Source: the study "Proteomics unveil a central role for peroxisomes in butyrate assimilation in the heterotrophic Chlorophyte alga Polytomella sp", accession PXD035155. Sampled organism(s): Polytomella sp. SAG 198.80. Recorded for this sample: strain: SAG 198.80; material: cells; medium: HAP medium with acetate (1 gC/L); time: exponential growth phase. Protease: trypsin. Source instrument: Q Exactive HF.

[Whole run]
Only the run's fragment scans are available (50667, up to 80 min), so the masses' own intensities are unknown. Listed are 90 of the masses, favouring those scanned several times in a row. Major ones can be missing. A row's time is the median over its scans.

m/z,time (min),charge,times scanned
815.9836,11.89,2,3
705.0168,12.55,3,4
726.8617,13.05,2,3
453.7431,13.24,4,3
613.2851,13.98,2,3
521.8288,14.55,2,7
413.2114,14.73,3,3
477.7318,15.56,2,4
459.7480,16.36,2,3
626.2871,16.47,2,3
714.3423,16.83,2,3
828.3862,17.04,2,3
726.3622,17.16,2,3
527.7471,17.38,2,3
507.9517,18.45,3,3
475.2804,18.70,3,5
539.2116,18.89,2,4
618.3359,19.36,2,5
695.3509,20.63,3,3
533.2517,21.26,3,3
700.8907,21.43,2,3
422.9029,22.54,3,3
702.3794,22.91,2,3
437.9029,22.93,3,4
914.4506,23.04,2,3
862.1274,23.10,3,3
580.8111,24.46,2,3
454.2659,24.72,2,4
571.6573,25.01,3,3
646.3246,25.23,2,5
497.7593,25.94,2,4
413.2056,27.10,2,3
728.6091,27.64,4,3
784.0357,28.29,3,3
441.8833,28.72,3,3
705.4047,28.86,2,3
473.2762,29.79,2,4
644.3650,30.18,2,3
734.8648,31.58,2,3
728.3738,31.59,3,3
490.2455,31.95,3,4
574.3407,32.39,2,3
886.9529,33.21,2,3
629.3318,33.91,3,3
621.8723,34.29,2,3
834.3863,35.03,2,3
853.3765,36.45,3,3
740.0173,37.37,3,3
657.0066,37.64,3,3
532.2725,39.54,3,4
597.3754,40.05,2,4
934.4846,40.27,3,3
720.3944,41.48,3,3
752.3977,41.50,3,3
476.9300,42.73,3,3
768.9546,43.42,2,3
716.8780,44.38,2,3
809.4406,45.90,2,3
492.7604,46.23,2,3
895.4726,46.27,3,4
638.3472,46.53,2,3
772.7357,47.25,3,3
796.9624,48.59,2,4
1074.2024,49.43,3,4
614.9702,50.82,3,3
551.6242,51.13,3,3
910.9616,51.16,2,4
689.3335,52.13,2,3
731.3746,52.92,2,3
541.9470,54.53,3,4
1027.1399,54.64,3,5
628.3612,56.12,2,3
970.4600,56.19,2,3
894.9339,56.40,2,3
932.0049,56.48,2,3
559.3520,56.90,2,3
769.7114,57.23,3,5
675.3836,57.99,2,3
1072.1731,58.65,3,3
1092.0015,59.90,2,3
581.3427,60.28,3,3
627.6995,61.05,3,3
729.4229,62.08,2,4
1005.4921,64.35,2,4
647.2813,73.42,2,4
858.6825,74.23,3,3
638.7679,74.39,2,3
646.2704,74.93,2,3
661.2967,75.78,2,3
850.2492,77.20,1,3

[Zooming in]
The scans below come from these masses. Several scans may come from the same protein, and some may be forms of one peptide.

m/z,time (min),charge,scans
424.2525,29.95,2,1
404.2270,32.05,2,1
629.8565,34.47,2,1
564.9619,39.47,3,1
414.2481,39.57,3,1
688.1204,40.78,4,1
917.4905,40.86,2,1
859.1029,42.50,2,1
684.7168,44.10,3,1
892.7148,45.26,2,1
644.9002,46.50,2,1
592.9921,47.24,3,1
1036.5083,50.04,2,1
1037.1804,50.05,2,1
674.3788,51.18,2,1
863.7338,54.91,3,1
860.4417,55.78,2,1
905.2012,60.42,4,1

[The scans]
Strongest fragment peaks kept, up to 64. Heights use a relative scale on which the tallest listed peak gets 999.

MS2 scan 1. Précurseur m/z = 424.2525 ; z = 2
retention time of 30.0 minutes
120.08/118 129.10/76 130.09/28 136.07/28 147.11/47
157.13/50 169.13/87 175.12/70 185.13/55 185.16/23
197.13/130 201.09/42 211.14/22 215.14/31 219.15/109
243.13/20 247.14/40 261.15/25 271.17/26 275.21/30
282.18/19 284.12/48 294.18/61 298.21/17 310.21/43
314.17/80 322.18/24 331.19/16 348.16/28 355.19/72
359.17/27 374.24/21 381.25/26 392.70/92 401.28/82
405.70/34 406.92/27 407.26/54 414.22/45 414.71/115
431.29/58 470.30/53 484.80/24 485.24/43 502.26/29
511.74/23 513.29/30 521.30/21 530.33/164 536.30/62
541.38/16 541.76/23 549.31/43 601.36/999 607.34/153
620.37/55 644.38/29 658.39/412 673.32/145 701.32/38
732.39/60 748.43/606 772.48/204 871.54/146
What each peak is:
175.12 y1+ +R
401.28 y3+ +LL
530.33 y4+ +E
601.36 y5+ +A
748.43 y6+ +F
247.14 b2+ +VF
271.17 y2-NH3+
219.15 a2+
201.09 internal AE
215.14 internal EL-CO
243.13 internal EL
314.17 internal AEL
348.16 internal FAE
120.08 imm(F)
Rank 1: VFAELLR
Confidence: very strong

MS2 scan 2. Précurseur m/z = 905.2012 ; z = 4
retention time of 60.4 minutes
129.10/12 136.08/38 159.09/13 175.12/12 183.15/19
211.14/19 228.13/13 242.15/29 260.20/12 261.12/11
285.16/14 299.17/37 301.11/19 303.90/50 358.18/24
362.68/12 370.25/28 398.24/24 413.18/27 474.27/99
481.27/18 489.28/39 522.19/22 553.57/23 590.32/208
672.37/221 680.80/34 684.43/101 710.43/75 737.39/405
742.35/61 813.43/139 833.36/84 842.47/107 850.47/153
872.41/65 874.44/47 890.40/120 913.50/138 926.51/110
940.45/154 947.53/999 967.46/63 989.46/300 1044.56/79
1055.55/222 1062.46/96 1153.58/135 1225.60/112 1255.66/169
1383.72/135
What each peak is: -
Rank 1: not identified

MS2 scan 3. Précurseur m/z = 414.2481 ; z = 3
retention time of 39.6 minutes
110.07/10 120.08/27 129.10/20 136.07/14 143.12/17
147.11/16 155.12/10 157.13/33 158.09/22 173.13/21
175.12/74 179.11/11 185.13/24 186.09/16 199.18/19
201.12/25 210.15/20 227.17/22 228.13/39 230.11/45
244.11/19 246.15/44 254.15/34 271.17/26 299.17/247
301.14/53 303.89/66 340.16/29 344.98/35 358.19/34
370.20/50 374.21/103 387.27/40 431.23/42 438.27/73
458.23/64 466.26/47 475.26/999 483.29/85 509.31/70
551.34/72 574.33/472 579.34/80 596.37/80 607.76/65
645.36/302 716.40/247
What each peak is:
175.12 y1+ +R
246.15 y2+ +A
374.21 y3+ +Q
475.26 y4+ +T
574.33 y5+ +V
645.36 y6+ +A
716.40 y7+ +A
228.13 b2+ +LN
299.17 b3+ +A
596.37 b6+ +LLA
158.09 y1-NH3+
458.23 y4-NH3+
579.34 b6-NH3+
271.17 a3+
157.13 internal AL-CO
173.13 internal VT-CO
185.13 internal AL
186.09 internal NA
199.18 internal LL-CO
201.12 internal VT
227.17 internal LL
230.11 internal TQ
Rank 1: LNALLAAVTQAR
Confidence: very strong

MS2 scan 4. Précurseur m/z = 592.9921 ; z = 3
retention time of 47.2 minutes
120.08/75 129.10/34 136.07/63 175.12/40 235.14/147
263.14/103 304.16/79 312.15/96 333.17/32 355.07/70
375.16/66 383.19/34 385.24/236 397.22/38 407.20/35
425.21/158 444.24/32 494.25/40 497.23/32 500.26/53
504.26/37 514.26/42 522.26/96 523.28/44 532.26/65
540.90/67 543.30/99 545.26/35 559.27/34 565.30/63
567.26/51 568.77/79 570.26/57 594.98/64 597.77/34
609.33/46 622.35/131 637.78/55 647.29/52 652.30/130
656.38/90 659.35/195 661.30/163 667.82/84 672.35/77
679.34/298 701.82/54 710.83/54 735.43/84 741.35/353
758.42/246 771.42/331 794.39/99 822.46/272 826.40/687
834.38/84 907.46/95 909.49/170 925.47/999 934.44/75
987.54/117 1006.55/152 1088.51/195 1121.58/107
What each peak is:
622.35 y5+
735.43 y6+ +I
822.46 y7+ +S
909.49 y8+ +S
1006.55 y9+ +P
1121.58 y10+ +D
543.30 b5+
656.38 b6+ +I
771.42 b7+ +D
129.10 y1-H2O+
120.08 imm(F)
Rank 1: VSDKLIDPSSITNIFK
Confidence: strong

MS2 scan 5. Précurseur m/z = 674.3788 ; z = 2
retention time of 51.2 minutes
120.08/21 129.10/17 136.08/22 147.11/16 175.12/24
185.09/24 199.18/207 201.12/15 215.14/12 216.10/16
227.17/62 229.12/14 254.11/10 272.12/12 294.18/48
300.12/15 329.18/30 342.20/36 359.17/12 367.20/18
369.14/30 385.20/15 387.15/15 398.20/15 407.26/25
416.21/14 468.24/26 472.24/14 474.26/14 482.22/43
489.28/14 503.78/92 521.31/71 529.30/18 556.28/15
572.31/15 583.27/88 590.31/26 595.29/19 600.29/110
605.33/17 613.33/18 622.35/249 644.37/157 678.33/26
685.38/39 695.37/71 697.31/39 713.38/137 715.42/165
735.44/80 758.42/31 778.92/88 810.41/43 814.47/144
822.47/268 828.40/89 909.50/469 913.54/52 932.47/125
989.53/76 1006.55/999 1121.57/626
Against scan 4, this peptide measures about 429.21 Da lighter. Recurring here: that scan's y5+, y6+, y7+, y8+, y9+ and y10+. Shifted by that mass: that scan's b6+ to 227.17 (b2+ here), b7+ to 342.20 (b3+ here).
What each peak is:
147.11 y1+ +K
294.18 y2+ +F
407.26 y3+ +I
521.31 y4+ +N
622.35 y5+ +T
735.44 y6+ +I
822.47 y7+ +S
909.50 y8+ +S
1006.55 y9+ +P
503.78 y9++
1121.57 y10+ +D
227.17 b2+ +LI
342.20 b3+ +D
129.10 y1-H2O+
605.33 y5-NH3+
989.53 y9-NH3+
199.18 a2+
185.09 internal PS
201.12 internal SI
215.14 internal IT
216.10 internal TN
229.12 internal ID
254.11 internal PSS-H2O
272.12 internal PSS
300.12 internal DPS
329.18 internal ITN
385.20 internal PSSI
416.21 internal SITN
600.29 internal PSSITN
120.08 imm(F)
Rank 1: LIDPSSITNIFK
Confidence: very strong

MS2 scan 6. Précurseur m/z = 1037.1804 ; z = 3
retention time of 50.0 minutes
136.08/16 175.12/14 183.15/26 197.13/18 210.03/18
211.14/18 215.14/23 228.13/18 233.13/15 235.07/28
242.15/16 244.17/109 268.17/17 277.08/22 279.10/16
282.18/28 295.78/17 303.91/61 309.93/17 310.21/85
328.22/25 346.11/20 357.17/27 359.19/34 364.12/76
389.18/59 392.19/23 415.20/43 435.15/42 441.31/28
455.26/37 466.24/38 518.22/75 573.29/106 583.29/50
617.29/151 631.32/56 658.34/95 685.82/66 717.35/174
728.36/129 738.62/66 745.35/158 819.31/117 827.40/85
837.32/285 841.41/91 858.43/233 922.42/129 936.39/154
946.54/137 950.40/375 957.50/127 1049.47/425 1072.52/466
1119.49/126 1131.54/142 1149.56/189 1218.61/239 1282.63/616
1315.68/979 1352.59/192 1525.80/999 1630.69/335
What each peak is:
244.17 y2+ +PK
359.19 y3+ +D
1218.61 y10+
1315.68 y11+ +P
658.34 y11++
1525.80 y13+ +PL
837.32 b8+
950.40 b9+ +I
1049.47 b10+ +V
455.26 y8-H2O++
819.31 b8-H2O+
183.15 internal PL-CO
211.14 internal PL
228.13 internal VQ
235.07 internal SM[+15.9949]
242.15 internal QL
277.08 internal M[+15.9949]E
282.18 internal APL
357.17 internal QEV
364.12 internal SM[+15.9949]E
389.18 internal PYQ
435.15 internal SM[+15.9949]EA
518.22 internal PYQE
617.29 internal PYQEV
728.36 internal PLPYQE
745.35 internal PYQEVQ
136.08 imm(Y)
Rank 1: IGSGEDDYIVVSM[+15.9949]EAPLPYQEVQLVDPK with an M+2 precursor
Confidence: moderate

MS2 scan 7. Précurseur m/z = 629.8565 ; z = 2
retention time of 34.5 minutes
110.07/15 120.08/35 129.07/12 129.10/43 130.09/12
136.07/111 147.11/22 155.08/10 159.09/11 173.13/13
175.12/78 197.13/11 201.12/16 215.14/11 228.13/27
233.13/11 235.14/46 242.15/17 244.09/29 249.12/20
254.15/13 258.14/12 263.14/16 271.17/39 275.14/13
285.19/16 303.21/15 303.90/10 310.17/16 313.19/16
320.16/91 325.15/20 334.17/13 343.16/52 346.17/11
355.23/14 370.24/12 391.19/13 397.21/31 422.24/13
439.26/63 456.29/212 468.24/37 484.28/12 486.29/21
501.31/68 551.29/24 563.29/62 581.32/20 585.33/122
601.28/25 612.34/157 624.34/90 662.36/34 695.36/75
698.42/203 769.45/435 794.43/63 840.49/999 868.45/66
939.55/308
What each peak is:
175.12 y1+ +R
456.29 y4+ +PAL
585.33 y5+ +E
698.42 y6+ +L
769.45 y7+ +A
840.49 y8+ +A
939.55 y9+ +V
320.16 b3+ +GVY
271.17 y2-NH3+
439.26 y4-NH3+
129.10 a2+
235.14 internal VY-CO
242.15 internal VAA
263.14 internal VY
334.17 internal YVA
355.23 internal VAAL
136.07 imm(Y)
Rank 1: GVYVAALEPALR
Confidence: very strong

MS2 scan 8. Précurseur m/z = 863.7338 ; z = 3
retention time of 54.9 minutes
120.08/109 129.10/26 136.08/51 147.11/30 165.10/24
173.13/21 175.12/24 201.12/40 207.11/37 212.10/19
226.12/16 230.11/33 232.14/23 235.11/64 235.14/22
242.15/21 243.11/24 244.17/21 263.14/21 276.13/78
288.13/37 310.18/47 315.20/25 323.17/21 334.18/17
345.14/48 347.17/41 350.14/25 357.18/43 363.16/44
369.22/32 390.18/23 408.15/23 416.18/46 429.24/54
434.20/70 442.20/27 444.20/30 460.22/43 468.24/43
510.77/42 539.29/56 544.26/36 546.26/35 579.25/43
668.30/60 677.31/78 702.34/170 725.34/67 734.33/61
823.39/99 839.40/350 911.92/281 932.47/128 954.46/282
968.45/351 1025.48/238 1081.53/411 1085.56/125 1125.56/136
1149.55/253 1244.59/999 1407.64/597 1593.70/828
What each peak is:
147.11 y1+ +K
310.18 y2+ +Y
468.24 y4+ +SA
539.29 y5+ +A
702.34 y6+ +Y
839.40 y7+ +H
968.45 y8+ +E
1081.53 y9+ +L
1244.59 y10+ +Y
1407.64 y11+ +Y
1593.70 y13+ +DA
911.92 y15++ +TQ
434.20 b4+
668.30 b6+ +AY
129.10 y1-H2O+
288.13 b3-H2O+
173.13 internal VT-CO
201.12 internal VT
207.11 internal SF-CO
212.10 internal TQ-H2O
230.11 internal TQ
235.11 internal SF
235.14 internal YV-CO
263.14 internal YV
276.13 internal FQ
345.14 internal TQD
350.14 internal DAY
363.16 internal SFQ
120.08 imm(F)
136.08 imm(Y)
Rank 1: ASFQAYVTQDAYYLEHYASAYK
Confidence: very strong

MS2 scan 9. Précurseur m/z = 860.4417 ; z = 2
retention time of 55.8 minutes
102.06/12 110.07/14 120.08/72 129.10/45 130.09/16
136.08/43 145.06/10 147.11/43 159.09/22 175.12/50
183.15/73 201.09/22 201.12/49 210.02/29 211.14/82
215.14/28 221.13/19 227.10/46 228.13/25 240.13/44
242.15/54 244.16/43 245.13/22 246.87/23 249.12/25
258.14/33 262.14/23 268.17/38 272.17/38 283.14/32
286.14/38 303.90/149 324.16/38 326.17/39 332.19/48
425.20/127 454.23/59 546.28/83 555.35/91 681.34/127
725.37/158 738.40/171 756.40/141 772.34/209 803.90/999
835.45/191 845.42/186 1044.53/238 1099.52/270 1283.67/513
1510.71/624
What each peak is:
147.11 y1+ +K
262.14 y2+ +D
425.20 y3+ +Y
772.34 y6+ +FAE
1099.52 y9+ +DVI
803.90 y14++
211.14 b2+ +IP
835.45 b8+
129.10 y1-H2O+
130.09 y1-NH3+
183.15 a2+
201.09 internal AE
227.10 internal PE
324.16 internal PPE
332.19 internal IFA
102.06 imm(E)
120.08 imm(F)
136.08 imm(Y)
Rank 1: IPPELADVIFAEYDK
Confidence: very strong

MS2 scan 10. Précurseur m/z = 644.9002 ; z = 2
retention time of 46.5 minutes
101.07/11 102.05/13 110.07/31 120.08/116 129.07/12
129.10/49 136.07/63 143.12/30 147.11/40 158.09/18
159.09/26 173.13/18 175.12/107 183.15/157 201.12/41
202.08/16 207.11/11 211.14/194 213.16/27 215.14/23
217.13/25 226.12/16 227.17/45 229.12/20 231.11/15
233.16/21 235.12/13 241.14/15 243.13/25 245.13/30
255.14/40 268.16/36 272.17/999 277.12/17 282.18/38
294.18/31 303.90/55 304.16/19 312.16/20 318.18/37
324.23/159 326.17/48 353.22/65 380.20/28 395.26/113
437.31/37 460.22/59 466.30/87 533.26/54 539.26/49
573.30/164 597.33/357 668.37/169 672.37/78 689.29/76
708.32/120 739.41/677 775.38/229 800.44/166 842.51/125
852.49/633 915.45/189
What each peak is:
175.12 y1+ +R
272.17 y2+ +P
597.33 y5+ +PLD
668.37 y6+ +A
739.41 y7+ +A
852.49 y8+ +I
227.17 b2+ +IL
324.23 b3+ +P
437.31 b4+ +L
158.09 y1-NH3+
255.14 y2-NH3+
326.17 y6-NH3++
183.15 internal LP-CO
201.12 internal LD-CO
211.14 internal LP
229.12 internal LD
282.18 internal APL
353.22 internal IAAP
395.26 internal PLIA
466.30 internal PLIAA
Rank 1: ILPLIAAPLDPR
Confidence: very strong

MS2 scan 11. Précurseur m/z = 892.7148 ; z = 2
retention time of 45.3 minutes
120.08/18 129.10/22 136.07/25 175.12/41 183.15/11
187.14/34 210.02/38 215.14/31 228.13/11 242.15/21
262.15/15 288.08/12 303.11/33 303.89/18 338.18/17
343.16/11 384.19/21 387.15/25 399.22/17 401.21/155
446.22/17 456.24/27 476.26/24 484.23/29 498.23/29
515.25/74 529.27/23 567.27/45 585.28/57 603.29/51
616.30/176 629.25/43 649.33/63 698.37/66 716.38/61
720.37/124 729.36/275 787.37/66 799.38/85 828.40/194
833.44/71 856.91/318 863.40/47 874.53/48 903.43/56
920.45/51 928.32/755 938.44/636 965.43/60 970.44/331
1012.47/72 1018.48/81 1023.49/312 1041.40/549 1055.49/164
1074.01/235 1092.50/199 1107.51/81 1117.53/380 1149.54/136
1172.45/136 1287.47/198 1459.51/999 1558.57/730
What each peak is: -
Rank 1: no peptide assigned

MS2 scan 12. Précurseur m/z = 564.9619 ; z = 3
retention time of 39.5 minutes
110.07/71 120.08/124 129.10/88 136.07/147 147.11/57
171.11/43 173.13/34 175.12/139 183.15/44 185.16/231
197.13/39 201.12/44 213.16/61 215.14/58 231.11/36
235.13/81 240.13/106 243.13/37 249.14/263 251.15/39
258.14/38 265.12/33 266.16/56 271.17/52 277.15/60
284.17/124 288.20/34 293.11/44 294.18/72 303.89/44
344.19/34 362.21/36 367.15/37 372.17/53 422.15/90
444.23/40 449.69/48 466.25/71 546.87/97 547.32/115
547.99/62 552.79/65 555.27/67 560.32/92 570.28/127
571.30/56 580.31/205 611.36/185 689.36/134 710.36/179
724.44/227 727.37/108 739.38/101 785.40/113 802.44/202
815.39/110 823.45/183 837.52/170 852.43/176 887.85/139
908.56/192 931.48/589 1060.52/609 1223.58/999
What each peak is:
147.11 y1+ +K
284.17 y2+ +H
560.32 y4+ +YL
689.36 y5+ +E
802.44 y6+ +L
931.48 y7+ +E
466.25 y7++
1060.52 y8+ +E
1223.58 y9+ +Y
213.16 b2+ +LV
129.10 y1-H2O+
266.16 y2-H2O+
185.16 a2+
171.11 internal VA
215.14 internal EL-CO
240.13 internal VAS-H2O
243.13 internal EL
251.15 internal LH
258.14 internal VAS
265.12 internal YE-CO
277.15 internal YL
293.11 internal YE
422.15 internal YEE
110.07 imm(H)
136.07 imm(Y)
Rank 1: LVASVYEELEYLHK
Confidence: very strong

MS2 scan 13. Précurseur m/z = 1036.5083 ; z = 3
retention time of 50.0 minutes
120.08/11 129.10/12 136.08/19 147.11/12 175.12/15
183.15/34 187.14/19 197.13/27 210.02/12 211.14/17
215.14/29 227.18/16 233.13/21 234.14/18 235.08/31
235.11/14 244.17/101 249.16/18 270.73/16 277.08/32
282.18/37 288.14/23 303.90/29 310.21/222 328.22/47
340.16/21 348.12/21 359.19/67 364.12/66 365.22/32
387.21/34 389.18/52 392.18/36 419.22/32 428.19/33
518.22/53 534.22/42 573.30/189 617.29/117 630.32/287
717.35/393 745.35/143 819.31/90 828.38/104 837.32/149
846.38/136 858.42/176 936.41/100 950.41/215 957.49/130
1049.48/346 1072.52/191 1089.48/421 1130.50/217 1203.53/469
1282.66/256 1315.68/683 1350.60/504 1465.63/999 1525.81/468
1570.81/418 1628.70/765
What each peak is:
147.11 y1+ +K
244.17 y2+ +P
359.19 y3+ +D
1315.68 y11+
1525.81 y13+ +PL
837.32 b8+
950.41 b9+ +I
1049.48 b10+ +V
129.10 y1-H2O+
819.31 b8-H2O+
282.18 internal APL
348.12 internal M[+15.9949]EA
364.12 internal SM[+15.9949]E
389.18 internal PYQ
518.22 internal PYQE
617.29 internal PYQEV
745.35 internal PYQEVQ
136.08 imm(Y)
Rank 1: IGSGEDDYIVVSM[+15.9949]EAPLPYQEVQLVDPK
Confidence: strong

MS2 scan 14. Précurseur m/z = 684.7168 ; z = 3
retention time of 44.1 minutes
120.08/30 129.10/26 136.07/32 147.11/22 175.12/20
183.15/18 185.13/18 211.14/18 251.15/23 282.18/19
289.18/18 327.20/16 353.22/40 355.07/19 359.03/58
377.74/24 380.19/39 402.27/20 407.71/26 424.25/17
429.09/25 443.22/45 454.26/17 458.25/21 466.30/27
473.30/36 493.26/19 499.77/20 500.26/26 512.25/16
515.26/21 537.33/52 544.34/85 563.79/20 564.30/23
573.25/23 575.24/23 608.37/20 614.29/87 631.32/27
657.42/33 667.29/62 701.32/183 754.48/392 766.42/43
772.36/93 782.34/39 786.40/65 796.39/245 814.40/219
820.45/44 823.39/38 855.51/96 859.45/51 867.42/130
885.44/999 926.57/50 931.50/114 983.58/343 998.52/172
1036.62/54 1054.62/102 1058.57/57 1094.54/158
What each peak is: -
Rank 1: none found

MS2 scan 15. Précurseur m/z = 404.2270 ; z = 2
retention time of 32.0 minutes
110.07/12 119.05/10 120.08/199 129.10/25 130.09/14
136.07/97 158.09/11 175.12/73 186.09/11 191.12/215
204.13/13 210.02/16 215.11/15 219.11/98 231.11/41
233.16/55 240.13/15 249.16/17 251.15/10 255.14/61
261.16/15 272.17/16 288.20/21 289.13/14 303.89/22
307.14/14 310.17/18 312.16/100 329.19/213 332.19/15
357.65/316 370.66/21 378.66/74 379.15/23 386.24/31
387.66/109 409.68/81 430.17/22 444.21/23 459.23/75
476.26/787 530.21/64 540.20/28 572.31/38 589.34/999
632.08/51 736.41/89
What each peak is:
175.12 y1+ +R
272.17 y2+ +P
329.19 y3+ +G
476.26 y4+ +F
589.34 y5+ +L
736.41 y6+ +F
219.11 b2+ +AF
332.19 b3+ +L
158.09 y1-NH3+
255.14 y2-NH3+
312.16 y3-NH3+
459.23 y4-NH3+
572.31 y5-NH3+
191.12 a2+
233.16 internal FL-CO
261.16 internal FL
120.08 imm(F)
Rank 1: AFLFGPR
Confidence: very strong

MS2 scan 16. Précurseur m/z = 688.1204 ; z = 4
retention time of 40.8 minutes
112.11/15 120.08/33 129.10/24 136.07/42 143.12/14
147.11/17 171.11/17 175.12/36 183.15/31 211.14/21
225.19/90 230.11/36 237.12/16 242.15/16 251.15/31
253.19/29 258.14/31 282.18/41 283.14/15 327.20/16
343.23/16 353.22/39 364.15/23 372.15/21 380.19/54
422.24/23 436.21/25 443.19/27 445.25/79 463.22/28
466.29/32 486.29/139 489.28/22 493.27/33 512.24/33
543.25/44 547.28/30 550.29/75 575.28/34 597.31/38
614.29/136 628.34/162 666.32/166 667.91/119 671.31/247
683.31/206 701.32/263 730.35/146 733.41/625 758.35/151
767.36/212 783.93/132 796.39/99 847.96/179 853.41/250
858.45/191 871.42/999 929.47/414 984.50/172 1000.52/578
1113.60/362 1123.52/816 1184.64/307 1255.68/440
What each peak is:
147.11 y1+ +K
486.29 y4+ +PLE
730.35 y6+ +DE
858.45 y7+ +K
1000.52 y9+ +AA
1113.60 y10+ +L
1184.64 y11+ +A
1255.68 y12+ +A
628.34 y12++
733.41 y14++ +PI
489.28 y14+++
783.93 y15++ +T
847.96 y17++ +GA
251.15 b2+ +IH
380.19 b3+ +E
543.25 b4+ +Y
614.29 b5+ +A
701.32 b6+ +S
871.42 b8+ +IG
436.21 b8++
984.50 b9+ +L
129.10 y1-H2O+
258.14 y2-H2O+
597.31 y5-H2O+
683.31 b6-H2O+
796.39 b7-H2O+
853.41 b8-H2O+
143.12 internal IG-CO
171.11 internal IG
183.15 internal PI-CO
211.14 internal PI
230.11 internal GAT
242.15 internal GLA
282.18 internal PIA
327.20 internal AALA
353.22 internal PIAA
364.15 internal EYA
136.07 imm(Y)
Rank 1: IHEYASIGLAGATPIAALAAKDEPLEK
Confidence: very strong

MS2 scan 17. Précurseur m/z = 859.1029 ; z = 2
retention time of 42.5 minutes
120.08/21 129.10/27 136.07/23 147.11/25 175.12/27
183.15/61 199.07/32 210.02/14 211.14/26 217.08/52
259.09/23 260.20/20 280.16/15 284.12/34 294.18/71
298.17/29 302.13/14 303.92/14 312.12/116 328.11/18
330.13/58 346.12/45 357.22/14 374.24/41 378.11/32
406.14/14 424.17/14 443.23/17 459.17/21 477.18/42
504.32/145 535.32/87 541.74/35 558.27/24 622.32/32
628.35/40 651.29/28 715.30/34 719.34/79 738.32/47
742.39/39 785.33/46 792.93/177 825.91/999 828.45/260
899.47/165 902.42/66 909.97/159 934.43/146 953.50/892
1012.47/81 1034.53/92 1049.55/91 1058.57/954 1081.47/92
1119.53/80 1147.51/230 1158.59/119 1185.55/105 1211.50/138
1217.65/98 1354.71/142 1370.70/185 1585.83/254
What each peak is: -
Rank 1: none found

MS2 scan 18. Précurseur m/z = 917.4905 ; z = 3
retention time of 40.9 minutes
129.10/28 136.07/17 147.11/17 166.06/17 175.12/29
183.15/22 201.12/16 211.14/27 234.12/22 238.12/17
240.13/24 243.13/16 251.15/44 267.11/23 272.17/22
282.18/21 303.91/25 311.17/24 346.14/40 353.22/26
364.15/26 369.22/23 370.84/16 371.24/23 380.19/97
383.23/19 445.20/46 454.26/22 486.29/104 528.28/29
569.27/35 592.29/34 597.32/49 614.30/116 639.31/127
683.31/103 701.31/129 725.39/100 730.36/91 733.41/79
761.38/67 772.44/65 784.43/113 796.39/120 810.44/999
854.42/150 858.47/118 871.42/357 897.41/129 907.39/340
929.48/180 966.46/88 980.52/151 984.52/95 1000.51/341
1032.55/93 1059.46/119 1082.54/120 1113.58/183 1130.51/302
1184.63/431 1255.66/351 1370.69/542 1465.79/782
What each peak is:
147.11 y1+ +K
486.29 y4+ +PLE
730.36 y6+ +DE
858.47 y7+ +K
929.48 y8+ +A
1000.51 y9+ +A
1184.63 y11+ +AL
1255.66 y12+ +A
1465.79 y14+ +PI
733.41 y14++
251.15 b2+ +IH
380.19 b3+ +E
614.30 b5+ +YA
701.31 b6+ +S
871.42 b8+ +IG
984.52 b9+ +L
528.28 b10++ +A
129.10 y1-H2O+
597.32 y5-H2O+
810.44 y16-H2O++
683.31 b6-H2O+
796.39 b7-H2O+
183.15 internal PI-CO
201.12 internal SI
211.14 internal PI
243.13 internal LE
267.11 internal HE
282.18 internal PIA
346.14 internal EYA-H2O
353.22 internal PIAA
364.15 internal EYA
383.23 internal ATPI
136.07 imm(Y)
Rank 1: IHEYASIGLAGATPIAALAAKDEPLEK with an M+1 precursor
Confidence: very strong

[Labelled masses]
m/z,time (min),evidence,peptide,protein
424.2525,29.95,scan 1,VFAELLR,Thiaminase-2/PQQC domain-containing protein (A0A7S0VK50)
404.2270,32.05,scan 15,AFLFGPR,Pyridoxamine kinase/Phosphomethylpyrimidine kinase domain-containing protein (A0A7S0UXJ2)
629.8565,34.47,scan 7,GVYVAALEPALR,Uncharacterized protein (A0A7S0VE84)
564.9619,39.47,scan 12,LVASVYEELEYLHK,Thiaminase-2/PQQC domain-containing protein (A0A7S0VK50)
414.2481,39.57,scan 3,LNALLAAVTQAR,Uncharacterized protein (A0A7S0VE84)
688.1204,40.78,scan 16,IHEYASIGLAGATPIAALAAKDEPLEK,Succinate dehydrogenase [ubiquinone] cytochrome b small subunit (A0A7S0UJ94)
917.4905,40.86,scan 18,IHEYASIGLAGATPIAALAAKDEPLEK with an M+1 precursor,Succinate dehydrogenase [ubiquinone] cytochrome b small subunit (A0A7S0UJ94)
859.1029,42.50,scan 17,unassigned,-
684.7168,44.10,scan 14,unassigned,-
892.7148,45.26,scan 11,unassigned,-
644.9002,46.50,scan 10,ILPLIAAPLDPR,Pyridoxamine kinase/Phosphomethylpyrimidine kinase domain-containing protein (A0A7S0UXJ2)
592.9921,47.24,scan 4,VSDKLIDPSSITNIFK,Proteasome subunit alpha type (A0A7S0VDM3)
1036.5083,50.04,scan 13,IGSGEDDYIVVSM[+15.9949]EAPLPYQEVQLVDPK,KOW domain-containing protein (A0A7S0VP55)
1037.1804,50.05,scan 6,IGSGEDDYIVVSM[+15.9949]EAPLPYQEVQLVDPK with an M+2 precursor (uncertain),"KOW domain-containing protein (A0A7S0VP55), if the peptide is right"
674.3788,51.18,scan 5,LIDPSSITNIFK,Proteasome subunit alpha type (A0A7S0VDM3)
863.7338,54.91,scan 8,ASFQAYVTQDAYYLEHYASAYK,Thiaminase-2/PQQC domain-containing protein (A0A7S0VK50)
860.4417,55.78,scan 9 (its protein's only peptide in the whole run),IPPELADVIFAEYDK,Transcription initiation factor IIA subunit 2 (A0A7S0UTT1) (rests on one peptide)
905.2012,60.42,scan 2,unassigned,-

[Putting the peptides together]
- Scans 1, 8 and 12: 3 peptides of Thiaminase-2/PQQC domain-containing protein (PPAR00522_LOCUS19421, A0A7S0VK50, Polytomella parva). These scans cover residues 50-71, 95-108 and 736-742 of its 796 residues.
- Scans 3 and 7: 2 peptides of Uncharacterized protein (PPAR00522_LOCUS17258, A0A7S0VE84, Polytomella parva). These scans cover residues 13-36 of its 111 residues.
- Scans 4 and 5: 2 peptides of Proteasome subunit alpha type (PPAR00522_LOCUS17007, A0A7S0VDM3, Polytomella parva). These scans cover residues 55-70 of its 245 residues.
- Scans 10 and 15: 2 peptides of Pyridoxamine kinase/Phosphomethylpyrimidine kinase domain-containing protein (PPAR00522_LOCUS11151, A0A7S0UXJ2, Polytomella parva). These scans cover residues 164-175 and 196-202 of its 349 residues.